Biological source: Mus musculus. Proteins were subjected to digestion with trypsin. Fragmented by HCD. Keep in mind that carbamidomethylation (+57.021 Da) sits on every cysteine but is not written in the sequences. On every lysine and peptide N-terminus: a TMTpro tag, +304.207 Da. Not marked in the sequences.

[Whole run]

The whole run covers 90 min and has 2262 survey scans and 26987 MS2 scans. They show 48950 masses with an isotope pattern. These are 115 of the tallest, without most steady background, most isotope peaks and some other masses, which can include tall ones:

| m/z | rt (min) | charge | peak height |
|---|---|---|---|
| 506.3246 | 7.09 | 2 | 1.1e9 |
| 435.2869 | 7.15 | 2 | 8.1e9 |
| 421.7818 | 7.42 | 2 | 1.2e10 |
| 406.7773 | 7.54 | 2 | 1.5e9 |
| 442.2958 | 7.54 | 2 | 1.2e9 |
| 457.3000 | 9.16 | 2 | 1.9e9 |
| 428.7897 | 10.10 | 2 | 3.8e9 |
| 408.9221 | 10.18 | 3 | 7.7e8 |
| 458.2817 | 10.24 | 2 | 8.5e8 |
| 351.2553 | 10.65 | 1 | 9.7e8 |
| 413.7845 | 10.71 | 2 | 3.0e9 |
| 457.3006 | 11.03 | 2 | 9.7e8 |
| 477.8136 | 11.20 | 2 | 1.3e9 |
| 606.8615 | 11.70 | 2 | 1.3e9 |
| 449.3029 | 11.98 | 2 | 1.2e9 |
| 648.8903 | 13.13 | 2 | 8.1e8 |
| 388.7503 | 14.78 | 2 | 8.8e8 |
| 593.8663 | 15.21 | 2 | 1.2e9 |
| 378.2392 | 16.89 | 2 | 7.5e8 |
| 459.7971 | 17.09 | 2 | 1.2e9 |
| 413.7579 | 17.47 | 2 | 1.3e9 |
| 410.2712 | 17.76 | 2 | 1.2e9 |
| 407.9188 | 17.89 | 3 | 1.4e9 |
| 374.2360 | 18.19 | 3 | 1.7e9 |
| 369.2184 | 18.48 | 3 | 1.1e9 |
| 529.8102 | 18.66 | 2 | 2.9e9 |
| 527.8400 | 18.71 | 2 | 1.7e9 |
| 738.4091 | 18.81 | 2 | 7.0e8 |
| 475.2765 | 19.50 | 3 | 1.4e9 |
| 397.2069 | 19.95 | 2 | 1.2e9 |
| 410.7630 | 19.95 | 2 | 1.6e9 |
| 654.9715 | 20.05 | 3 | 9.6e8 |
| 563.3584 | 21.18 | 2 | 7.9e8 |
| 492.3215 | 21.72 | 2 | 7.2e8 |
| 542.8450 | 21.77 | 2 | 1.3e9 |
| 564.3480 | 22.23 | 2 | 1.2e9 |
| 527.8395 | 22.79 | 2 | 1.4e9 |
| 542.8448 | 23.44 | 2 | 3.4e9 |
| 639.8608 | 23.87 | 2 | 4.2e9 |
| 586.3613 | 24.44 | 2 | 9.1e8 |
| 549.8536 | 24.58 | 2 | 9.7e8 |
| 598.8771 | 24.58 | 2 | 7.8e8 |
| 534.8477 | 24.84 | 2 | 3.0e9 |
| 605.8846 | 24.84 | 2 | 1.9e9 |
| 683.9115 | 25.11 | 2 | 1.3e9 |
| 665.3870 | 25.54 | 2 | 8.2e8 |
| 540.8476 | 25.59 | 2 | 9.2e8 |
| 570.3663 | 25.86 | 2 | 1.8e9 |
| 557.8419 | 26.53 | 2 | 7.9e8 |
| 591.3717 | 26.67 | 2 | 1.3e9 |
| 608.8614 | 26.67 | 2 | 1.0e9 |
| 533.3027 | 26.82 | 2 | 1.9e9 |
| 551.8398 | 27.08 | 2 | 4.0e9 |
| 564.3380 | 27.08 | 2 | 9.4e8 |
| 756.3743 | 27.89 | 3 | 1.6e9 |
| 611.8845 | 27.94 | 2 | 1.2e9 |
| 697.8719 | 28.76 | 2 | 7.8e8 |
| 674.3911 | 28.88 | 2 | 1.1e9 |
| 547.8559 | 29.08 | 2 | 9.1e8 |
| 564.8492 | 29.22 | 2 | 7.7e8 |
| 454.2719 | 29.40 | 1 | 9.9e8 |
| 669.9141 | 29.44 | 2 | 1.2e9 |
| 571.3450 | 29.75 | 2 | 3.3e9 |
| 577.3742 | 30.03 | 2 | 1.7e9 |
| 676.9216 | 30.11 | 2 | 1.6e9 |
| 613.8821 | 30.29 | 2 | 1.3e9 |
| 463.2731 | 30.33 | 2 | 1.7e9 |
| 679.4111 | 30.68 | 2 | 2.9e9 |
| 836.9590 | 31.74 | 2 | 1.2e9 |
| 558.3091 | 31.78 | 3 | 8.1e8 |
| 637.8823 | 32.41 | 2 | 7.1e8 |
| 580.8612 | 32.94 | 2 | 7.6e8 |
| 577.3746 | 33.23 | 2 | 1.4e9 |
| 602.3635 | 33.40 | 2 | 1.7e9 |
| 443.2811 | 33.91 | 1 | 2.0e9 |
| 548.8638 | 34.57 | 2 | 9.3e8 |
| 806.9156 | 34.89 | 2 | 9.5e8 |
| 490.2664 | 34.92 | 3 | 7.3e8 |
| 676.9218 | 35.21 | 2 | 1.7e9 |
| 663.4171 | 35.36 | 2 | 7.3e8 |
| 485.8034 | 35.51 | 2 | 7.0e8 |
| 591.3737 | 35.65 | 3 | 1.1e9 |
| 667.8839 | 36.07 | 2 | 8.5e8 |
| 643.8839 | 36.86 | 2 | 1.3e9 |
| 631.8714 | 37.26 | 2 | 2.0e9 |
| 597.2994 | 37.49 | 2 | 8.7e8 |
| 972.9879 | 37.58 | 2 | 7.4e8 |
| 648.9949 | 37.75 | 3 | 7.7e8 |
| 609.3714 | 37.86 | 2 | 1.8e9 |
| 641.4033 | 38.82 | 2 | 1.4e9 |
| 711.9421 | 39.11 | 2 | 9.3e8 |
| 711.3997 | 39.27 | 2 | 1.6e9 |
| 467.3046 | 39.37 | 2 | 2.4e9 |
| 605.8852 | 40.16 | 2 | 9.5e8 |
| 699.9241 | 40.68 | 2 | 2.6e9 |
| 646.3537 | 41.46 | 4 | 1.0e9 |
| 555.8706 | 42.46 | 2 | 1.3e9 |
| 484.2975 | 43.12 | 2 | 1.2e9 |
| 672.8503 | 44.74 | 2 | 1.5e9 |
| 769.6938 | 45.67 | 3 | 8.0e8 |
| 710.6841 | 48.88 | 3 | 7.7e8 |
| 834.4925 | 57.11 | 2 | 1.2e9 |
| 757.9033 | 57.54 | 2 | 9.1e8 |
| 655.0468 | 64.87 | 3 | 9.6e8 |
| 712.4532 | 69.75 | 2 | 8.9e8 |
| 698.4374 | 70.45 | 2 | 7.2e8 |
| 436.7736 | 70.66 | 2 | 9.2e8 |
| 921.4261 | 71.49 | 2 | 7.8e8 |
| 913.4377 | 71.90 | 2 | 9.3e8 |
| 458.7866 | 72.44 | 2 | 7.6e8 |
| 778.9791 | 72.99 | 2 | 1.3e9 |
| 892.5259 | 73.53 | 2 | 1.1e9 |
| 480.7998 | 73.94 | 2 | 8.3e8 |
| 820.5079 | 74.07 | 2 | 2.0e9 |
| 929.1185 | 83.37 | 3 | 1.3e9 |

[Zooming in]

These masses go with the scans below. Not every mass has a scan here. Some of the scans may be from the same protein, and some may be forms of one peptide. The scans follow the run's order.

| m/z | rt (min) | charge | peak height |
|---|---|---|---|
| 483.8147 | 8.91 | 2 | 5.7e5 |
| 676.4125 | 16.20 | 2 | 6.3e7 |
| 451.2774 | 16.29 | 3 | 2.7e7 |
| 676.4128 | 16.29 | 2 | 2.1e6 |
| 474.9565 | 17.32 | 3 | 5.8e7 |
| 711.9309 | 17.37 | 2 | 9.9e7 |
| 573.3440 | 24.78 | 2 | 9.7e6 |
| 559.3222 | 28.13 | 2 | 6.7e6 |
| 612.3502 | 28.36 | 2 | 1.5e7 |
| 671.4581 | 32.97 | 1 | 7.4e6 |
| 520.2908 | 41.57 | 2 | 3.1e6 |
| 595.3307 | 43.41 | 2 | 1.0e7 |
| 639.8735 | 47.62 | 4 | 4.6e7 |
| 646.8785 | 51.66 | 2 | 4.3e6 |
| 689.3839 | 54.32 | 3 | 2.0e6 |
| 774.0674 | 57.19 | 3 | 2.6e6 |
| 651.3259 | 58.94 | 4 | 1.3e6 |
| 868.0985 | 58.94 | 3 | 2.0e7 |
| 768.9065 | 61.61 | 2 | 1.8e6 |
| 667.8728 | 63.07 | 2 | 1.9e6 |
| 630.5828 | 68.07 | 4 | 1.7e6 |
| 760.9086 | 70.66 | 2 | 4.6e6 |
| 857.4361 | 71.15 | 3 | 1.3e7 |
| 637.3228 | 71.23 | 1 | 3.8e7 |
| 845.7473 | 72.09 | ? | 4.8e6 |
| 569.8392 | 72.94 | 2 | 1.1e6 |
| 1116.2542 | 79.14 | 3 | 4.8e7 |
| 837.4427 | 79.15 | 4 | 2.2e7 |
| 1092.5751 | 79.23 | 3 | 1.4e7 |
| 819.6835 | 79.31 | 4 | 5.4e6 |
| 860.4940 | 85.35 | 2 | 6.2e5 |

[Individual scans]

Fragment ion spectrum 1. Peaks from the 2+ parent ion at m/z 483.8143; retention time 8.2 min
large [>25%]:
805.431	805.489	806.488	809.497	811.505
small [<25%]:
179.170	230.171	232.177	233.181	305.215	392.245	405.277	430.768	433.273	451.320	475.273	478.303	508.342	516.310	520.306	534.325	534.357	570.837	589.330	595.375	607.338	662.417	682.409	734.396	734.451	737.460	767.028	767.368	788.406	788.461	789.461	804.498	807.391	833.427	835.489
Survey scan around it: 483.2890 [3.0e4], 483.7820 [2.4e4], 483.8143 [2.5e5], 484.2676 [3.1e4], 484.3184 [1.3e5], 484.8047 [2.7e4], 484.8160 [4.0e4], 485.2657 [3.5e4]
Proposed sequence: no confident match

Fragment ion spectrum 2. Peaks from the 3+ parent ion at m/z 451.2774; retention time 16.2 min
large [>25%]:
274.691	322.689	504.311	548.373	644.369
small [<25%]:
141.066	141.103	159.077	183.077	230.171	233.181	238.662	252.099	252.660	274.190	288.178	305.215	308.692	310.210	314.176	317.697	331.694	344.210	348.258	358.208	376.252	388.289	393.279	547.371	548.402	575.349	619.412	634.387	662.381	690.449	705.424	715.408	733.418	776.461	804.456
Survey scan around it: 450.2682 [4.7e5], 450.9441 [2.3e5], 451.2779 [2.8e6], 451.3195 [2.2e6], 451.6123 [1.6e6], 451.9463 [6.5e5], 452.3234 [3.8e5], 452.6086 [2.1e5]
Proposed sequence: AQASAAPK
Posterior probability: 0.99
Source protein: ATP synthase F(1) complex catalytic subunit beta, mitochondrial (Atp5f1b, P56480)
Peak labels: 141.066 [internal AS-H2O]; 159.077 [internal AS]; 274.691 [y(2)^2]; 305.215 [intact tag]; 310.210 [y(3)^2]; 348.258 [a(1)]; 376.252 [b(1)]; 504.311 [b(2)]; 548.373 [y(2)]; 575.349 [b(3)]; 619.412 [y(3)]; 634.387 [a(4)]; 644.369 [b(4)-H2O]; 662.381 [b(4)]; 690.449 [y(4)]; 705.424 [a(5)]; 715.408 [b(5)-H2O]; 733.418 [b(5)]; 776.461 [a(6)]; 804.456 [b(6)]

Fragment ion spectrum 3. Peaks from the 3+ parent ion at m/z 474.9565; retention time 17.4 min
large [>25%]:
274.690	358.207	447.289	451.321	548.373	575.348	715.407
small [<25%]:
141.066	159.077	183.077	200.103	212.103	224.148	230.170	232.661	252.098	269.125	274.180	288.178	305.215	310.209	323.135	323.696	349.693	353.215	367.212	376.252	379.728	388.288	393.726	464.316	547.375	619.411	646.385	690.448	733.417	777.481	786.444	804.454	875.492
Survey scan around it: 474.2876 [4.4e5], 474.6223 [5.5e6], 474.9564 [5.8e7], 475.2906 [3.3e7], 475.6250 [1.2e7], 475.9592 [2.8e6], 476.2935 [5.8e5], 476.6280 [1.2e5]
Against scan 2, the neutral mass is about 71.04 Da heavier. Recurring here: that scan's b(1), y(2), y(2)^2, y(3), y(3)^2 and y(4). Shifted by that mass: scan 2's b(2) to 575.348 (b(3) here), b(3) to 646.385 (b(4) here), b(4) to 733.417 (b(5) here), b(5) to 804.454 (b(6) here), b(6) to 875.492 (b(7) here).
Proposed sequence: AAQASAAPK
Posterior probability: 0.99
Source protein: ATP synthase F(1) complex catalytic subunit beta, mitochondrial (Atp5f1b, P56480)
Peak labels: 141.066 [internal AS-H2O]; 159.077 [internal AS]; 200.103 [internal AQ]; 274.690 [y(2)^2]; 305.215 [intact tag]; 310.209 [y(3)^2]; 376.252 [b(1)]; 447.289 [b(2)]; 451.321 [y(1)]; 548.373 [y(2)]; 575.348 [b(3)]; 619.411 [y(3)]; 646.385 [b(4)]; 690.448 [y(4)]; 715.407 [b(5)-H2O]; 733.417 [b(5)]; 777.481 [y(5)]; 786.444 [b(6)-H2O]; 804.454 [b(6)]; 875.492 [b(7)]

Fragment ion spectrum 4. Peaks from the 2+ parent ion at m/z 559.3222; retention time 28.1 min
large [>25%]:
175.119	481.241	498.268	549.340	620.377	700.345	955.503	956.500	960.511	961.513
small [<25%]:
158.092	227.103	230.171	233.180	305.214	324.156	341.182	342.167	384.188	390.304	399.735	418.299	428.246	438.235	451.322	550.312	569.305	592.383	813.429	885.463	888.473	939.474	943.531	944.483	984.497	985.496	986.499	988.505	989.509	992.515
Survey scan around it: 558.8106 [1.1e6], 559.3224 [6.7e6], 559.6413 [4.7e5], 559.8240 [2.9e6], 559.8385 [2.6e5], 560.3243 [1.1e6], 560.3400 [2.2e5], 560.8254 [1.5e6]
Proposed sequence: IMAPPER
Posterior probability: 0.95
Source protein: Capping protein inhibiting regulator of actin like (Cracdl, E9Q3M9)
Peak labels: 158.092 [y(1)-NH3]; 175.119 [y(1)]; 227.103 [internal PE]; 305.214 [intact tag]; 324.156 [internal PPE]; 342.167 [y(6)-NH3^2]; 384.188 [y(3)-NH3]; 390.304 [a(1)]; 418.299 [b(1)]; 481.241 [y(4)-NH3]; 498.268 [y(4)]; 549.340 [b(2)]; 550.312 [precursor-H2O^2]; 569.305 [y(5)]; 592.383 [a(3)]; 620.377 [b(3)]; 700.345 [y(6)]; 943.531 [b(6)]

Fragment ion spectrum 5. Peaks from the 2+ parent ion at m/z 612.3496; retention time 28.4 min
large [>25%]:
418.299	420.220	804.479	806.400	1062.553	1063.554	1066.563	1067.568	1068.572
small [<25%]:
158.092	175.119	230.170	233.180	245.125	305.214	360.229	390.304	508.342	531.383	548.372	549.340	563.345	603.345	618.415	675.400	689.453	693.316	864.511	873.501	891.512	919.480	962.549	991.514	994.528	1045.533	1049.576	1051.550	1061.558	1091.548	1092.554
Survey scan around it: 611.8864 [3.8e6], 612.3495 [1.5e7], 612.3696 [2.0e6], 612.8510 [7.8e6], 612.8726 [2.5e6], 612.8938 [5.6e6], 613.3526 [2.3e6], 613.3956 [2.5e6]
Proposed sequence: LLSADSASR
Posterior probability: 0.99
Source protein: Ubiquitin carboxyl-terminal hydrolase 5 (Usp5, P56399)
Peak labels: 158.092 [y(1)-NH3]; 175.119 [y(1)]; 245.125 [y(2)-NH3]; 305.214 [intact tag]; 390.304 [a(1)]; 418.299 [b(1)]; 420.220 [y(4)]; 531.383 [b(2)]; 603.345 [precursor-H2O^2]; 618.415 [b(3)]; 689.453 [b(4)]; 693.316 [y(7)]; 804.479 [b(5)]; 806.400 [y(8)]; 873.501 [b(6)-H2O]; 891.512 [b(6)]; 962.549 [b(7)]; 1049.576 [b(8)]

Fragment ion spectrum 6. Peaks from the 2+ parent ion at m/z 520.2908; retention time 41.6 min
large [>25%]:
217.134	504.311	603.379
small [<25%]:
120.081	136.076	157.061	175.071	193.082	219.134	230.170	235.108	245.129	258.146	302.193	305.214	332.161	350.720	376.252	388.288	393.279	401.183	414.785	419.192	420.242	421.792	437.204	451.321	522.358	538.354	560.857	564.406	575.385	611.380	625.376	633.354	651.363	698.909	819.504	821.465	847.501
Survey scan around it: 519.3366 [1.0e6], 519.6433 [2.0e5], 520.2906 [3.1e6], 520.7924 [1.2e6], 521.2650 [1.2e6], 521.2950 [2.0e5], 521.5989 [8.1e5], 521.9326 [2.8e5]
Proposed sequence: AQVPFSS
Posterior probability: 0.85
Alternatives: another sequence or form - 0.15
Source protein: Ubiquitin carboxyl-terminal hydrolase 5 (Usp5, P56399)
Peak labels: 120.081 [immonium F]; 175.071 [y(2)-H2O]; 193.082 [y(2)]; 217.134 [internal PF-CO]; 235.108 [internal FS]; 245.129 [internal PF]; 305.214 [intact tag]; 332.161 [internal PFS]; 376.252 [b(1)]; 419.192 [y(4)-H2O]; 437.204 [y(4)]; 504.311 [b(2)]; 575.385 [a(3)]; 603.379 [b(3)]; 819.504 [a(5)]; 847.501 [b(5)]

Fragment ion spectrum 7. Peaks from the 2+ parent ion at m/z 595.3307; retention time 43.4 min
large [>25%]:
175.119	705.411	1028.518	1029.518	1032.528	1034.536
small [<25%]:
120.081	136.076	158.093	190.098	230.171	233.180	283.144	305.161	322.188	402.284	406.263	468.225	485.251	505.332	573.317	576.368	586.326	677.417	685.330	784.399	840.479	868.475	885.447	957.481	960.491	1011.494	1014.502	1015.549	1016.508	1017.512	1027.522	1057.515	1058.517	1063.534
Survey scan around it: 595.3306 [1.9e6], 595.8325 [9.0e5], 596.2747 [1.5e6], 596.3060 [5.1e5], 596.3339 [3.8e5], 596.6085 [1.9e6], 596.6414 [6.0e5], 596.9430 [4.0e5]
Proposed sequence: TVAEYFR
Posterior probability: 0.99
Source protein: ATP synthase F(1) complex catalytic subunit beta, mitochondrial (Atp5f1b, P56480)
Peak labels: 120.081 [immonium F]; 136.076 [immonium Y]; 158.093 [y(1)-NH3]; 175.119 [y(1)]; 305.161 [y(2)-NH3]; 322.188 [y(2)]; 406.263 [b(1)]; 468.225 [y(3)-NH3]; 485.251 [y(3)]; 505.332 [b(2)]; 576.368 [b(3)]; 586.326 [precursor-H2O^2]; 677.417 [a(4)]; 685.330 [y(5)]; 705.411 [b(4)]; 784.399 [y(6)]; 840.479 [a(5)]; 868.475 [b(5)]; 1015.549 [b(6)]

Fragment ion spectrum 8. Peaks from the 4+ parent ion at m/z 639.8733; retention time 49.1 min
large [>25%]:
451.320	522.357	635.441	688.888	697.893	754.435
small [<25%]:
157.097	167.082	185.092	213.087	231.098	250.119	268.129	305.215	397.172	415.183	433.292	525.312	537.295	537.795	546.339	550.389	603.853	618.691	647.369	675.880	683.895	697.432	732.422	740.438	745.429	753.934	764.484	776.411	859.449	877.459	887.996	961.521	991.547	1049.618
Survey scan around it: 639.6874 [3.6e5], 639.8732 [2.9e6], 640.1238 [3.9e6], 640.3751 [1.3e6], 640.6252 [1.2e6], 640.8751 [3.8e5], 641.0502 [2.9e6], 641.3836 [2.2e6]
Proposed sequence: QKPEDSTIPSTELAK
Posterior probability: 0.99
Source protein: 26S proteasome non-ATPase regulatory subunit 8 (Psmd8, Q9CX56)
Peak labels: 157.097 [internal PS-CO]; 167.082 [internal PS-H2O]; 185.092 [internal PS]; 213.087 [internal TE-H2O]; 231.098 [internal TE]; 305.215 [intact tag]; 415.183 [internal PSTE]; 433.292 [b(2)^2]; 451.320 [y(1)]; 522.357 [y(2)]; 525.312 [y(7)^2]; 546.339 [b(4)^2]; 603.853 [b(5)^2]; 635.441 [y(3)]; 647.369 [b(6)^2]; 688.888 [b(7)-H2O^2]; 697.893 [b(7)^2]; 745.429 [b(8)-H2O^2]; 754.435 [b(8)^2]; 764.484 [y(4)]; 887.996 [b(11)-H2O^2]; 961.521 [b(12)^2]; 1049.618 [y(7)]

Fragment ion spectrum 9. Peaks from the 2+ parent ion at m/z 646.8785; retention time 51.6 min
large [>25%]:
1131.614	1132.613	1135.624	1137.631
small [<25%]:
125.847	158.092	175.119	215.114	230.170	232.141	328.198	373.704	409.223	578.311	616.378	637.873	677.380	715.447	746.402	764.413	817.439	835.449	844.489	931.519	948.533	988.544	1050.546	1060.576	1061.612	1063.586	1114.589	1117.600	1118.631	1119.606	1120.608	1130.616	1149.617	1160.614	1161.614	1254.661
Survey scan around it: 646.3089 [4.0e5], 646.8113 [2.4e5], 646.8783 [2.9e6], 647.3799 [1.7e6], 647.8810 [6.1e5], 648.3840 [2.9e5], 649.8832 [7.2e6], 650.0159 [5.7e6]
Proposed sequence: GSEVSALLGR
Posterior probability: 0.99
Source protein: ATP synthase F(1) complex catalytic subunit beta, mitochondrial (Atp5f1b, P56480)
Peak labels: 158.092 [y(1)-NH3]; 175.119 [y(1)]; 215.114 [y(2)-NH3]; 232.141 [y(2)]; 328.198 [y(3)-NH3]; 578.311 [b(3)]; 616.378 [y(6)]; 637.873 [precursor-H2O^2]; 677.380 [b(4)]; 715.447 [y(7)]; 746.402 [b(5)-H2O]; 764.413 [b(5)]; 817.439 [b(6)-H2O]; 835.449 [b(6)]; 844.489 [y(8)]; 931.519 [y(9)]; 948.533 [b(7)]; 1061.612 [b(8)]; 1118.631 [b(9)]

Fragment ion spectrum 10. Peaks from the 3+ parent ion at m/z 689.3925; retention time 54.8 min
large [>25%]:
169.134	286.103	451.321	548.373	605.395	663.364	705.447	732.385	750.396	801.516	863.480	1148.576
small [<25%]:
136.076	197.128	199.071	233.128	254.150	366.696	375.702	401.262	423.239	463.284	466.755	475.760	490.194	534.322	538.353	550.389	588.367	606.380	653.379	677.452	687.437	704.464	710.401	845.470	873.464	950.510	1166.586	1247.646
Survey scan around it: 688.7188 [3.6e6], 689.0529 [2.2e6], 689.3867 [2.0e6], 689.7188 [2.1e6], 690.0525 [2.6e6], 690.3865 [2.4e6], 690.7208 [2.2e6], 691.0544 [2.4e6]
Proposed sequence: SAAESISESVPVGPK
Posterior probability: 0.99
Source protein: Ubiquitin carboxyl-terminal hydrolase 5 (Usp5, P56399)
Peak labels: 169.134 [internal VP-CO]; 197.128 [internal VP]; 254.150 [internal PVG]; 401.262 [y(5)^2]; 451.321 [y(1)]; 463.284 [b(2)]; 534.322 [b(3)]; 548.373 [y(2)]; 588.367 [y(3)-NH3]; 605.395 [y(3)]; 663.364 [b(4)]; 687.437 [y(4)-NH3]; 704.464 [y(4)]; 732.385 [b(5)-H2O]; 750.396 [b(5)]; 801.516 [y(5)]; 845.470 [b(6)-H2O]; 863.480 [b(6)]; 950.510 [b(7)]; 1148.576 [b(9)-H2O]; 1166.586 [b(9)]; 1247.646 [b(10)-H2O]

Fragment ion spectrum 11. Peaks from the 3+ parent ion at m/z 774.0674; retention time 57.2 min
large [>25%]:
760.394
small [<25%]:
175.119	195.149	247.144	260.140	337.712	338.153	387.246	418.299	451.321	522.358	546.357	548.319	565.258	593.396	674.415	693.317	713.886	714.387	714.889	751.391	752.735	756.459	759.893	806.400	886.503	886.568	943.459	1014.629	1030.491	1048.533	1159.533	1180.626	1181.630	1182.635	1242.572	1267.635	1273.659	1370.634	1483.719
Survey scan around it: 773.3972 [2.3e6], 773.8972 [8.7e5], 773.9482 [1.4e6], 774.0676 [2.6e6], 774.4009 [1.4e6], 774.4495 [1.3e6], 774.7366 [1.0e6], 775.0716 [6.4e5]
Proposed sequence: LQQVLQM[Oxidation]ESHIQSTSDR
Posterior probability: 0.99
Source protein: Importin subunit beta-1 (Kpnb1, P70168)
Peak labels: 175.119 [y(1)]; 338.153 [y(6)-H2O^2]; 418.299 [b(1)]; 546.357 [b(2)]; 565.258 [y(5)]; 674.415 [b(3)]; 693.317 [y(6)]; 752.735 [precursor-CH4SO^3]; 756.459 [b(4)-NH3]; 806.400 [y(7)]; 886.568 [b(5)]; 943.459 [y(8)]; 1014.629 [b(6)]; 1030.491 [y(9)]; 1159.533 [y(10)]; 1242.572 [y(11)-CH4SO]; 1370.634 [y(12)-CH4SO]; 1483.719 [y(13)-CH4SO]

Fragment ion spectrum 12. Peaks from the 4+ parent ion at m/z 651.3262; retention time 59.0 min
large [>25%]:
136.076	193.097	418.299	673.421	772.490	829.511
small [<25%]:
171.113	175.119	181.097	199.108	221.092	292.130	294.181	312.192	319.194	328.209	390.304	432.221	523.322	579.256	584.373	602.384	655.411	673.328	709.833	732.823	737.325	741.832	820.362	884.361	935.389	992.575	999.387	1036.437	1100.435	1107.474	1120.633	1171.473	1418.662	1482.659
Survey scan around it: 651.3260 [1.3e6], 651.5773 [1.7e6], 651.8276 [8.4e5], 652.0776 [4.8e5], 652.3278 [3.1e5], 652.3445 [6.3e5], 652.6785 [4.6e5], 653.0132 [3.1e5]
Proposed sequence: IPSAVGYQPTLATDM[Oxidation]GTM[Oxidation]QER
Posterior probability: 0.99
Source protein: ATP synthase F(1) complex catalytic subunit beta, mitochondrial (Atp5f1b, P56480)
Peak labels: 136.076 [immonium Y]; 171.113 [internal AV]; 175.119 [y(1)]; 181.097 [internal PT-H2O]; 193.097 [internal GY-CO]; 199.108 [internal PT]; 221.092 [internal GY]; 292.130 [internal YQ]; 294.181 [internal PTL-H2O]; 312.192 [internal PTL]; 390.304 [a(1)]; 418.299 [b(1)]; 432.221 [y(3)]; 579.256 [y(4)]; 584.373 [b(3)-H2O]; 602.384 [b(3)]; 655.411 [b(4)-H2O]; 673.328 [y(6)-CH4SO]; 673.421 [b(4)]; 709.833 [y(13)-CH4SO^2]; 732.823 [y(13)-H2O^2]; 737.325 [y(6)]; 741.832 [y(13)^2]; 772.490 [b(5)]; 820.362 [y(7)-CH4SO]; 829.511 [b(6)]; 884.361 [y(7)]; 935.389 [y(8)-CH4SO]; 992.575 [b(7)]; 999.387 [y(8)]; 1036.437 [y(9)-CH4SO]; 1100.435 [y(9)]; 1107.474 [y(10)-CH4SO]; 1120.633 [b(8)]; 1171.473 [y(10)]; 1418.662 [y(13)-CH4SO]; 1482.659 [y(13)]

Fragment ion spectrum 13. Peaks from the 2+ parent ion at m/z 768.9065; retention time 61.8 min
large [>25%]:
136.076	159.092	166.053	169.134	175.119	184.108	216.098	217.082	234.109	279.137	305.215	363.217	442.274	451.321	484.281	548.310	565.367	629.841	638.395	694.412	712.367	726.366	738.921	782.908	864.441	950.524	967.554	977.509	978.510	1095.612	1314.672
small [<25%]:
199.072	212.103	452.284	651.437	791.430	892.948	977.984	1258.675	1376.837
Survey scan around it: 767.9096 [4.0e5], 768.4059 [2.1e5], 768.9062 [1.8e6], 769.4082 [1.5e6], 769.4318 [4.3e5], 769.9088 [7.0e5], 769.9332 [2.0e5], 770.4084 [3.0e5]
Proposed sequence: HPVSLEQYLM[Oxidation]
Posterior probability: 0.99
Source protein: 26S proteasome non-ATPase regulatory subunit 8 (Psmd8, Q9CX56)
Peak labels: 136.076 [immonium Y]; 166.053 [y(1)]; 279.137 [y(2)]; 305.215 [intact tag]; 442.274 [b(1)]; 484.281 [b(6)^2]; 548.310 [b(7)^2]; 629.841 [b(8)^2]; 638.395 [b(3)]; 967.554 [b(6)]; 1095.612 [b(7)]; 1258.675 [b(8)]

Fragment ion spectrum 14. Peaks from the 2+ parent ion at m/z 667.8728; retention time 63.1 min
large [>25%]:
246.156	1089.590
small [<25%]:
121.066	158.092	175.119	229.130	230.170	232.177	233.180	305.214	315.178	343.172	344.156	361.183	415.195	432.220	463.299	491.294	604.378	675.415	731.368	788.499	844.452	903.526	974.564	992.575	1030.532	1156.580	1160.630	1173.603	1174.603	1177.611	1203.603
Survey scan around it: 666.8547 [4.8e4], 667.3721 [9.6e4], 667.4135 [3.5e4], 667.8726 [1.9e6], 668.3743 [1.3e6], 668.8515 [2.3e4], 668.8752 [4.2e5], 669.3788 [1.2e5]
Proposed sequence: WLAIDAN[Deamidated]AR
Posterior probability: 0.99
Source protein: Importin subunit beta-1 (Kpnb1, P70168)
Peak labels: 158.092 [y(1)-NH3]; 175.119 [y(1)]; 229.130 [y(2)-NH3]; 246.156 [y(2)]; 305.214 [intact tag]; 343.172 [y(3)-H2O]; 344.156 [y(3)-NH3]; 361.183 [y(3)]; 415.195 [y(4)-NH3]; 432.220 [y(4)]; 463.299 [a(1)]; 491.294 [b(1)]; 604.378 [b(2)]; 675.415 [b(3)]; 731.368 [y(7)]; 788.499 [b(4)]; 844.452 [y(8)]; 903.526 [b(5)]; 974.564 [b(6)]; 1089.590 [b(7)]; 1160.630 [b(8)]

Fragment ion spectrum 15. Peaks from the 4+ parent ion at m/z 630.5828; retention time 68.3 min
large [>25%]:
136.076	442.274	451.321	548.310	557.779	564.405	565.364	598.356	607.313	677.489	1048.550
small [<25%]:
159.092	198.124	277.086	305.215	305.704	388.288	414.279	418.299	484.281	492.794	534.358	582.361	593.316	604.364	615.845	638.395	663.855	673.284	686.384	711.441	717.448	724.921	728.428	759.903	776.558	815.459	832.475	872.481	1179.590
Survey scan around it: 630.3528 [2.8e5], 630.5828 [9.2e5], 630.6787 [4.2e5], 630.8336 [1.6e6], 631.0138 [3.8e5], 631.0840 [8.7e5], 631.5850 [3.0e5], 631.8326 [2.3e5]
Against scan 13, this peptide measures about 982.50 Da heavier. The peaks in common include scan 13's b(1), b(3), b(6)^2 and b(7)^2.
Proposed sequence: HPVSLEQYLM[Oxidation]EGSYNK
Posterior probability: 0.99
Source protein: 26S proteasome non-ATPase regulatory subunit 8 (Psmd8, Q9CX56)
Peak labels: 136.076 [immonium Y]; 277.086 [internal M[Oxidation]E]; 305.215 [intact tag]; 414.279 [a(1)]; 442.274 [b(1)]; 451.321 [y(1)]; 484.281 [b(6)^2]; 548.310 [b(7)^2]; 565.364 [y(2)]; 638.395 [b(3)]; 686.384 [b(9)^2]; 728.428 [y(3)]; 759.903 [b(10)^2]; 815.459 [y(4)]; 872.481 [y(5)]

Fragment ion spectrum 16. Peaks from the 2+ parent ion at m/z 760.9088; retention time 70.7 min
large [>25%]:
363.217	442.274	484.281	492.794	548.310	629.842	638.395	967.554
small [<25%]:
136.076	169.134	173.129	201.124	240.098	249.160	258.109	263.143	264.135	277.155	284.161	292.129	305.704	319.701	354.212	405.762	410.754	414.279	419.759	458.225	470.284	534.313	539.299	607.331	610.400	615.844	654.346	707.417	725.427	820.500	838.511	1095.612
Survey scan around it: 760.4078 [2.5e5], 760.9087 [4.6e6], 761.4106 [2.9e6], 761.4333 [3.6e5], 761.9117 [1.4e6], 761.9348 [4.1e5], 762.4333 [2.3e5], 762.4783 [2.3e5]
Relative to scan 13, the neutral mass is about 16.00 Da lighter. Shared peaks include that scan's b(1), b(3), b(6), b(6)^2, b(7), b(7)^2 and b(8)^2. Moved by the same mass: that scan's y(2) to 263.143.
Proposed sequence: HPVSLEQYLM
Posterior probability: 0.99
Source protein: 26S proteasome non-ATPase regulatory subunit 8 (Psmd8, Q9CX56)
Peak labels: 136.076 [immonium Y]; 173.129 [internal SL-CO]; 201.124 [internal SL]; 240.098 [internal EQ-H2O]; 249.160 [internal YL-CO]; 258.109 [internal EQ]; 263.143 [y(2)]; 264.135 [internal QY-CO]; 277.155 [internal YL]; 284.161 [internal PVS]; 292.129 [internal QY]; 410.754 [b(5)-H2O^2]; 414.279 [a(1)]; 419.759 [b(5)^2]; 442.274 [b(1)]; 458.225 [internal SLEQ]; 484.281 [b(6)^2]; 539.299 [b(7)-H2O^2]; 548.310 [b(7)^2]; 610.400 [a(3)]; 629.842 [b(8)^2]; 638.395 [b(3)]; 654.346 [internal PVSLEQ]; 707.417 [b(4)-H2O]; 725.427 [b(4)]; 820.500 [b(5)-H2O]; 838.511 [b(5)]; 967.554 [b(6)]; 1095.612 [b(7)]

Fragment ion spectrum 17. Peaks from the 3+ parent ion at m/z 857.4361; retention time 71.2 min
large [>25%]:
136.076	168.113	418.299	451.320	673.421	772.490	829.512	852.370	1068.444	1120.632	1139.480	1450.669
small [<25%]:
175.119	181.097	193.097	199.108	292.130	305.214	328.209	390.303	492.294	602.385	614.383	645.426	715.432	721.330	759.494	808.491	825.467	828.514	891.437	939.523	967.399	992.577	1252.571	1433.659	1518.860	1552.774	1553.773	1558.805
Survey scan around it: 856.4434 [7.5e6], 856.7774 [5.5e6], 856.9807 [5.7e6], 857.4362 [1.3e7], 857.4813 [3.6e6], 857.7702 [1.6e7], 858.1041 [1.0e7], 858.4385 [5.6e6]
Compared with scan 12, this peptide measures about 31.99 Da lighter. Recurring here: that scan's b(1), b(3), b(4), b(5), b(6), b(7), b(8) and y(1). Shifted by that mass: scan 12's y(7) to 852.370, y(8) to 967.399, y(9) to 1068.444, y(10) to 1139.480, y(13) to 1450.669.
Proposed sequence: IPSAVGYQPTLATDMGTMQER
Posterior probability: 0.99
Source protein: ATP synthase F(1) complex catalytic subunit beta, mitochondrial (Atp5f1b, P56480)
Peak labels: 136.076 [immonium Y]; 175.119 [y(1)]; 181.097 [internal PT-H2O]; 199.108 [internal PT]; 292.130 [internal YQ]; 305.214 [intact tag]; 390.303 [a(1)]; 418.299 [b(1)]; 602.385 [b(3)]; 645.426 [a(4)]; 673.421 [b(4)]; 721.330 [y(6)]; 772.490 [b(5)]; 829.512 [b(6)]; 852.370 [y(7)]; 967.399 [y(8)]; 992.577 [b(7)]; 1068.444 [y(9)]; 1120.632 [b(8)]; 1139.480 [y(10)]; 1252.571 [y(11)]; 1450.669 [y(13)]

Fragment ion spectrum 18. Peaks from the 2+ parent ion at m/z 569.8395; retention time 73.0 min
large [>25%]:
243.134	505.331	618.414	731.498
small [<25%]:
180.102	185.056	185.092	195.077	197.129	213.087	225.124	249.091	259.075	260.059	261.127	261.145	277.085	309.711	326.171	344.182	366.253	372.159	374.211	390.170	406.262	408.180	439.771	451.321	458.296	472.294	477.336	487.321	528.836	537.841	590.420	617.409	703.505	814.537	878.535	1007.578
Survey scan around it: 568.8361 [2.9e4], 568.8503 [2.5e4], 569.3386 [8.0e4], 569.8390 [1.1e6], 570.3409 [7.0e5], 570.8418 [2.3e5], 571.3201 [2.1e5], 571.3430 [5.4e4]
Proposed sequence: TVLIM[Oxidation]EL
Posterior probability: 0.99
Source protein: ATP synthase F(1) complex catalytic subunit beta, mitochondrial (Atp5f1b, P56480)
Peak labels: 243.134 [y(2)-H2O]; 249.091 [internal M[Oxidation]E-CO]; 259.075 [internal M[Oxidation]E-H2O]; 261.127 [internal IM[Oxidation]]; 261.145 [y(2)]; 277.085 [internal M[Oxidation]E]; 344.182 [y(3)-CH4SO]; 374.211 [internal LIM[Oxidation]]; 390.170 [y(3)-H2O]; 406.262 [b(1)]; 408.180 [y(3)]; 477.336 [a(2)]; 487.321 [b(2)-H2O]; 505.331 [b(2)]; 537.841 [precursor-CH4SO^2]; 590.420 [a(3)]; 618.414 [b(3)]; 703.505 [a(4)]; 731.498 [b(4)]; 814.537 [b(5)-CH4SO]; 878.535 [b(5)]; 1007.578 [b(6)]

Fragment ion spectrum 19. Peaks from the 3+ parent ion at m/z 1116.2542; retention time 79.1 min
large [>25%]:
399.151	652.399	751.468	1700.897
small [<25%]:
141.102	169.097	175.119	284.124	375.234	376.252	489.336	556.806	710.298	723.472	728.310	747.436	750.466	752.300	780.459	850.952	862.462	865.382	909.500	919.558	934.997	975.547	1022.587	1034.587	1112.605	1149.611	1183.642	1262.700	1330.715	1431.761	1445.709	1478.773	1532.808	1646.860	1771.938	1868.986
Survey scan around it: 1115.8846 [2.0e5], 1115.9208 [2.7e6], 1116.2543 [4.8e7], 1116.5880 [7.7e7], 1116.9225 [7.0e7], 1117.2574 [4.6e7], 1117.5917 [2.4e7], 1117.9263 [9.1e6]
Proposed sequence: AIYVPADDLTDPAPATTFAHLDATTVLSR
Posterior probability: 0.99
Source protein: ATP synthase F(1) complex catalytic subunit beta, mitochondrial (Atp5f1b, P56480)
Peak labels: 141.102 [internal PA-CO]; 169.097 [internal PA]; 175.119 [y(1)]; 284.124 [internal PAD]; 375.234 [y(3)]; 376.252 [b(1)]; 399.151 [internal PADD]; 489.336 [b(2)]; 556.806 [y(10)^2]; 652.399 [b(3)]; 723.472 [a(4)]; 747.436 [y(7)]; 751.468 [b(4)]; 850.952 [y(16)^2]; 862.462 [y(8)]; 919.558 [b(6)]; 934.997 [y(18)^2]; 975.547 [y(9)]; 1034.587 [b(7)]; 1112.605 [y(10)]; 1149.611 [b(8)]; 1183.642 [y(11)]; 1262.700 [b(9)]; 1330.715 [y(12)]; 1431.761 [y(13)]; 1478.773 [b(11)]; 1532.808 [y(14)]; 1646.860 [b(13)]; 1700.897 [y(16)]; 1771.938 [y(17)]; 1868.986 [y(18)]

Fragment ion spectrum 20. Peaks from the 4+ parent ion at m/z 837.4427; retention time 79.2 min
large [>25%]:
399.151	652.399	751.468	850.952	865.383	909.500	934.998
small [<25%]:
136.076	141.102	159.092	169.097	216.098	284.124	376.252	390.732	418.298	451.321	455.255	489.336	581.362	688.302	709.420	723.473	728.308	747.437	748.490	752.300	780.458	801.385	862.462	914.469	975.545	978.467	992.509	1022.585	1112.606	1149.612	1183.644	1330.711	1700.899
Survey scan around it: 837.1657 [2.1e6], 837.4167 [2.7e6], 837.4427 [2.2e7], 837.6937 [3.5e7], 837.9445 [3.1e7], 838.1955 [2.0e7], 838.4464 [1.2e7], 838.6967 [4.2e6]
Same neutral mass as scan 19, in a different charge state and at about the same time. Shared peaks include that scan's y(8), y(9), y(10), y(11), y(12), y(16), y(16)^2 and y(18)^2.
Proposed sequence: AIYVPADDLTDPAPATTFAHLDATTVLSR
Posterior probability: 0.99
Source protein: ATP synthase F(1) complex catalytic subunit beta, mitochondrial (Atp5f1b, P56480)
Peak labels: 136.076 [immonium Y]; 141.102 [internal PA-CO]; 169.097 [internal PA]; 284.124 [internal PAD]; 376.252 [b(1)]; 399.151 [internal PADD]; 489.336 [b(2)]; 652.399 [b(3)]; 723.473 [a(4)]; 747.437 [y(7)]; 751.468 [b(4)]; 850.952 [y(16)^2]; 862.462 [y(8)]; 934.998 [y(18)^2]; 975.545 [y(9)]; 992.509 [y(19)^2]; 1112.606 [y(10)]; 1149.612 [b(8)]; 1183.644 [y(11)]; 1330.711 [y(12)]; 1700.899 [y(16)]

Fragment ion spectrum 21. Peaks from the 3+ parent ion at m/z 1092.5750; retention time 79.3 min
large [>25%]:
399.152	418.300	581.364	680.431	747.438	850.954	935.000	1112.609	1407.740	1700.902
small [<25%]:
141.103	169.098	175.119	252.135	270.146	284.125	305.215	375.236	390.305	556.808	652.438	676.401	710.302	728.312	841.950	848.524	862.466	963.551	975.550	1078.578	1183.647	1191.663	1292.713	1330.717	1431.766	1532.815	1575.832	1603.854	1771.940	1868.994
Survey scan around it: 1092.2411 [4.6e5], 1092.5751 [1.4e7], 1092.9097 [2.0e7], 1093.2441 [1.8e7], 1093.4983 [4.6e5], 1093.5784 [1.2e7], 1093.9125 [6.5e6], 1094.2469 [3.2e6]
Against scan 19, this peptide measures about 71.04 Da lighter. Recurring here: that scan's y(12), y(13), y(14), y(16), y(16)^2, y(17), y(18) and y(18)^2. Shifted by that mass: that scan's b(2) to 418.300 (b(1) here), b(3) to 581.364 (b(2) here), b(4) to 680.431 (b(3) here), b(6) to 848.524 (b(5) here), b(7) to 963.551 (b(6) here).
Proposed sequence: IYVPADDLTDPAPATTFAHLDATTVLSR
Posterior probability: 0.99
Source protein: ATP synthase F(1) complex catalytic subunit beta, mitochondrial (Atp5f1b, P56480)
Peak labels: 141.103 [internal PA-CO]; 169.098 [internal PA]; 175.119 [y(1)]; 252.135 [internal PAT-H2O]; 270.146 [internal PAT]; 284.125 [internal PAD]; 305.215 [intact tag]; 375.236 [y(3)]; 390.305 [a(1)]; 399.152 [internal PADD]; 418.300 [b(1)]; 556.808 [y(10)^2]; 581.364 [b(2)]; 652.438 [a(3)]; 676.401 [y(6)]; 680.431 [b(3)]; 747.438 [y(7)]; 841.950 [y(16)-H2O^2]; 848.524 [b(5)]; 850.954 [y(16)^2]; 862.466 [y(8)]; 935.000 [y(18)^2]; 963.551 [b(6)]; 975.550 [y(9)]; 1078.578 [b(7)]; 1112.609 [y(10)]; 1183.647 [y(11)]; 1191.663 [b(8)]; 1292.713 [b(9)]; 1330.717 [y(12)]; 1407.740 [b(10)]; 1431.766 [y(13)]; 1532.815 [y(14)]; 1575.832 [b(12)]; 1603.854 [y(15)]; 1700.902 [y(16)]; 1771.940 [y(17)]; 1868.994 [y(18)]

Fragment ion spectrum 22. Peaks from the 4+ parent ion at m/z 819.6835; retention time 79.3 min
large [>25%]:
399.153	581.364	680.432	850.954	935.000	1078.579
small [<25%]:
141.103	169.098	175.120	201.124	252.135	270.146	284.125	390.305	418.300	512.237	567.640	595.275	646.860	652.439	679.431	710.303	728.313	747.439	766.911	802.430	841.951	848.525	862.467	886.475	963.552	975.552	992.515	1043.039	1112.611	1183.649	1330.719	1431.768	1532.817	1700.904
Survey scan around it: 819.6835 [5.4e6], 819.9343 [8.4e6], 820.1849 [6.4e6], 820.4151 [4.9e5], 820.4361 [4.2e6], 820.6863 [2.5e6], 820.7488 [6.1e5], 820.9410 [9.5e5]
Same neutral mass as scan 21, in a different charge state and at about the same time. Shared peaks include that scan's y(10), y(11), y(12), y(13), y(14), y(16), y(16)^2 and y(18)^2.
Proposed sequence: IYVPADDLTDPAPATTFAHLDATTVLSR
Posterior probability: 0.99
Source protein: ATP synthase F(1) complex catalytic subunit beta, mitochondrial (Atp5f1b, P56480)
Peak labels: 141.103 [internal PA-CO]; 169.098 [internal PA]; 175.120 [y(1)]; 201.124 [internal TV]; 252.135 [internal PAT-H2O]; 270.146 [internal PAT]; 284.125 [internal PAD]; 390.305 [a(1)]; 399.153 [internal PADD]; 418.300 [b(1)]; 512.237 [internal PADDL]; 567.640 [y(16)^3]; 581.364 [b(2)]; 652.439 [a(3)]; 680.432 [b(3)]; 747.439 [y(7)]; 766.911 [y(14)^2]; 802.430 [y(15)^2]; 841.951 [y(16)-H2O^2]; 848.525 [b(5)]; 850.954 [y(16)^2]; 862.467 [y(8)]; 886.475 [y(17)^2]; 935.000 [y(18)^2]; 963.552 [b(6)]; 975.552 [y(9)]; 992.515 [y(19)^2]; 1043.039 [y(20)^2]; 1078.579 [b(7)]; 1112.611 [y(10)]; 1183.649 [y(11)]; 1330.719 [y(12)]; 1431.768 [y(13)]; 1532.817 [y(14)]; 1700.904 [y(16)]

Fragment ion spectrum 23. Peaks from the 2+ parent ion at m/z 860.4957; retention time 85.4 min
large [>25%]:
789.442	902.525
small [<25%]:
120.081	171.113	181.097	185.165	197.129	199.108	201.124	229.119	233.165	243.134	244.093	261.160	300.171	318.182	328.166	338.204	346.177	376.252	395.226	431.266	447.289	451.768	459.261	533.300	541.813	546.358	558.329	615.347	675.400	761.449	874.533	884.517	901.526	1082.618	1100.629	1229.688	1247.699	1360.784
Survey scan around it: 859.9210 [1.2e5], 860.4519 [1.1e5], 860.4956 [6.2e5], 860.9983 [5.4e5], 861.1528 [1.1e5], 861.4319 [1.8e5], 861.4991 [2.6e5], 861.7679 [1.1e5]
Proposed sequence: AAVENLPTFLVEL
Posterior probability: 0.99
Source protein: Importin subunit beta-1 (Kpnb1, P70168)
Peak labels: 120.081 [immonium F]; 171.113 [internal AV]; 181.097 [internal PT-H2O]; 199.108 [internal PT]; 201.124 [internal VE-CO]; 229.119 [internal VE]; 233.165 [internal FL-CO]; 243.134 [y(2)-H2O]; 244.093 [internal EN]; 261.160 [internal FL]; 328.166 [internal PTF-H2O]; 346.177 [internal PTF]; 376.252 [b(1)]; 447.289 [b(2)]; 459.261 [internal LPTF]; 546.358 [b(3)]; 558.329 [internal PTFLV]; 675.400 [b(4)]; 761.449 [a(5)]; 789.442 [b(5)]; 874.533 [a(6)]; 884.517 [b(6)-H2O]; 902.525 [b(6)]; 1082.618 [b(8)-H2O]; 1100.629 [b(8)]; 1229.688 [b(9)-H2O]; 1247.699 [b(9)]; 1360.784 [b(10)]

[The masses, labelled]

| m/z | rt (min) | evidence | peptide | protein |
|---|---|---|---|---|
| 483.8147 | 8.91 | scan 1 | no label | - |
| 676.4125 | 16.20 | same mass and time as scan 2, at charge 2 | AQASAAPK | Atp5f1b |
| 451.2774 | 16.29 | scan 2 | AQASAAPK | Atp5f1b |
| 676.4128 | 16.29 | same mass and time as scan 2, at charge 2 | AQASAAPK | Atp5f1b |
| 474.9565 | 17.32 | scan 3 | AAQASAAPK | Atp5f1b |
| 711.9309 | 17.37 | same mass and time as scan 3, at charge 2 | AAQASAAPK | Atp5f1b |
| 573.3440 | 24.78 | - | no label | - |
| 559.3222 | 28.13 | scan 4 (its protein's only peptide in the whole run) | IMAPPER | Cracdl (rests on one peptide) |
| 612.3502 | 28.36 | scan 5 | LLSADSASR | Usp5 |
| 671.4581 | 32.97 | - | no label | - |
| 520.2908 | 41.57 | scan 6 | AQVPFSS | Usp5 |
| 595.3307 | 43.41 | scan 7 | TVAEYFR | Atp5f1b |
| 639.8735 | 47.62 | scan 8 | QKPEDSTIPSTELAK | Psmd8 |
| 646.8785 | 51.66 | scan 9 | GSEVSALLGR | Atp5f1b |
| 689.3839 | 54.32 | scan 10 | SAAESISESVPVGPK | Usp5 |
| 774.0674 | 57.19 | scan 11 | LQQVLQM[Oxidation]ESHIQSTSDR | Kpnb1 |
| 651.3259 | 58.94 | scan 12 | IPSAVGYQPTLATDM[Oxidation]GTM[Oxidation]QER | Atp5f1b |
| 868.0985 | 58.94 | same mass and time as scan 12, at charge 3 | IPSAVGYQPTLATDM[Oxidation]GTM[Oxidation]QER | Atp5f1b |
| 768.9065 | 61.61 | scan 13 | HPVSLEQYLM[Oxidation] | Psmd8 |
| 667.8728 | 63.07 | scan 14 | WLAIDAN[Deamidated]AR | Kpnb1 |
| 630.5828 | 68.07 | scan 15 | HPVSLEQYLM[Oxidation]EGSYNK | Psmd8 |
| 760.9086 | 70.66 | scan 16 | HPVSLEQYLM | Psmd8 |
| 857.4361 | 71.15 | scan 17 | IPSAVGYQPTLATDMGTMQER | Atp5f1b |
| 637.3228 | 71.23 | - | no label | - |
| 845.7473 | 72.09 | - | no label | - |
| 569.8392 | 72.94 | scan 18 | TVLIM[Oxidation]EL | Atp5f1b |
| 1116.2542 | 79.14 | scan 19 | AIYVPADDLTDPAPATTFAHLDATTVLSR | Atp5f1b |
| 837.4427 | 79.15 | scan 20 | AIYVPADDLTDPAPATTFAHLDATTVLSR | Atp5f1b |
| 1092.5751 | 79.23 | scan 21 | IYVPADDLTDPAPATTFAHLDATTVLSR | Atp5f1b |
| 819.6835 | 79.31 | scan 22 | IYVPADDLTDPAPATTFAHLDATTVLSR | Atp5f1b |
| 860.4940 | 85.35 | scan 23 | AAVENLPTFLVEL | Kpnb1 |

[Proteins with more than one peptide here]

- Scans 2, 3, 7, 9, 12, 17, 18, 19, 20, 21 and 22: 8 peptides of ATP synthase F(1) complex catalytic subunit beta, mitochondrial (Atp5f1b, P56480). These scans cover residues 47-55, 213-219, 288-294, 315-345 and 359-387 of its 529 residues.
- Scans 5, 6 and 10: 3 peptides of Ubiquitin carboxyl-terminal hydrolase 5 (Usp5, P56399). These scans cover residues 154-162, 525-531 and 779-793 of its 858 residues.
- Scans 8, 13, 15 and 16: 3 peptides of 26S proteasome non-ATPase regulatory subunit 8 (Psmd8, Q9CX56). These scans cover residues 231-246 and 326-340 of its 353 residues.
- Scans 11, 14 and 23: 3 peptides of Importin subunit beta-1 (Kpnb1, P70168). These scans cover residues 28-40, 80-88 and 558-574 of its 876 residues.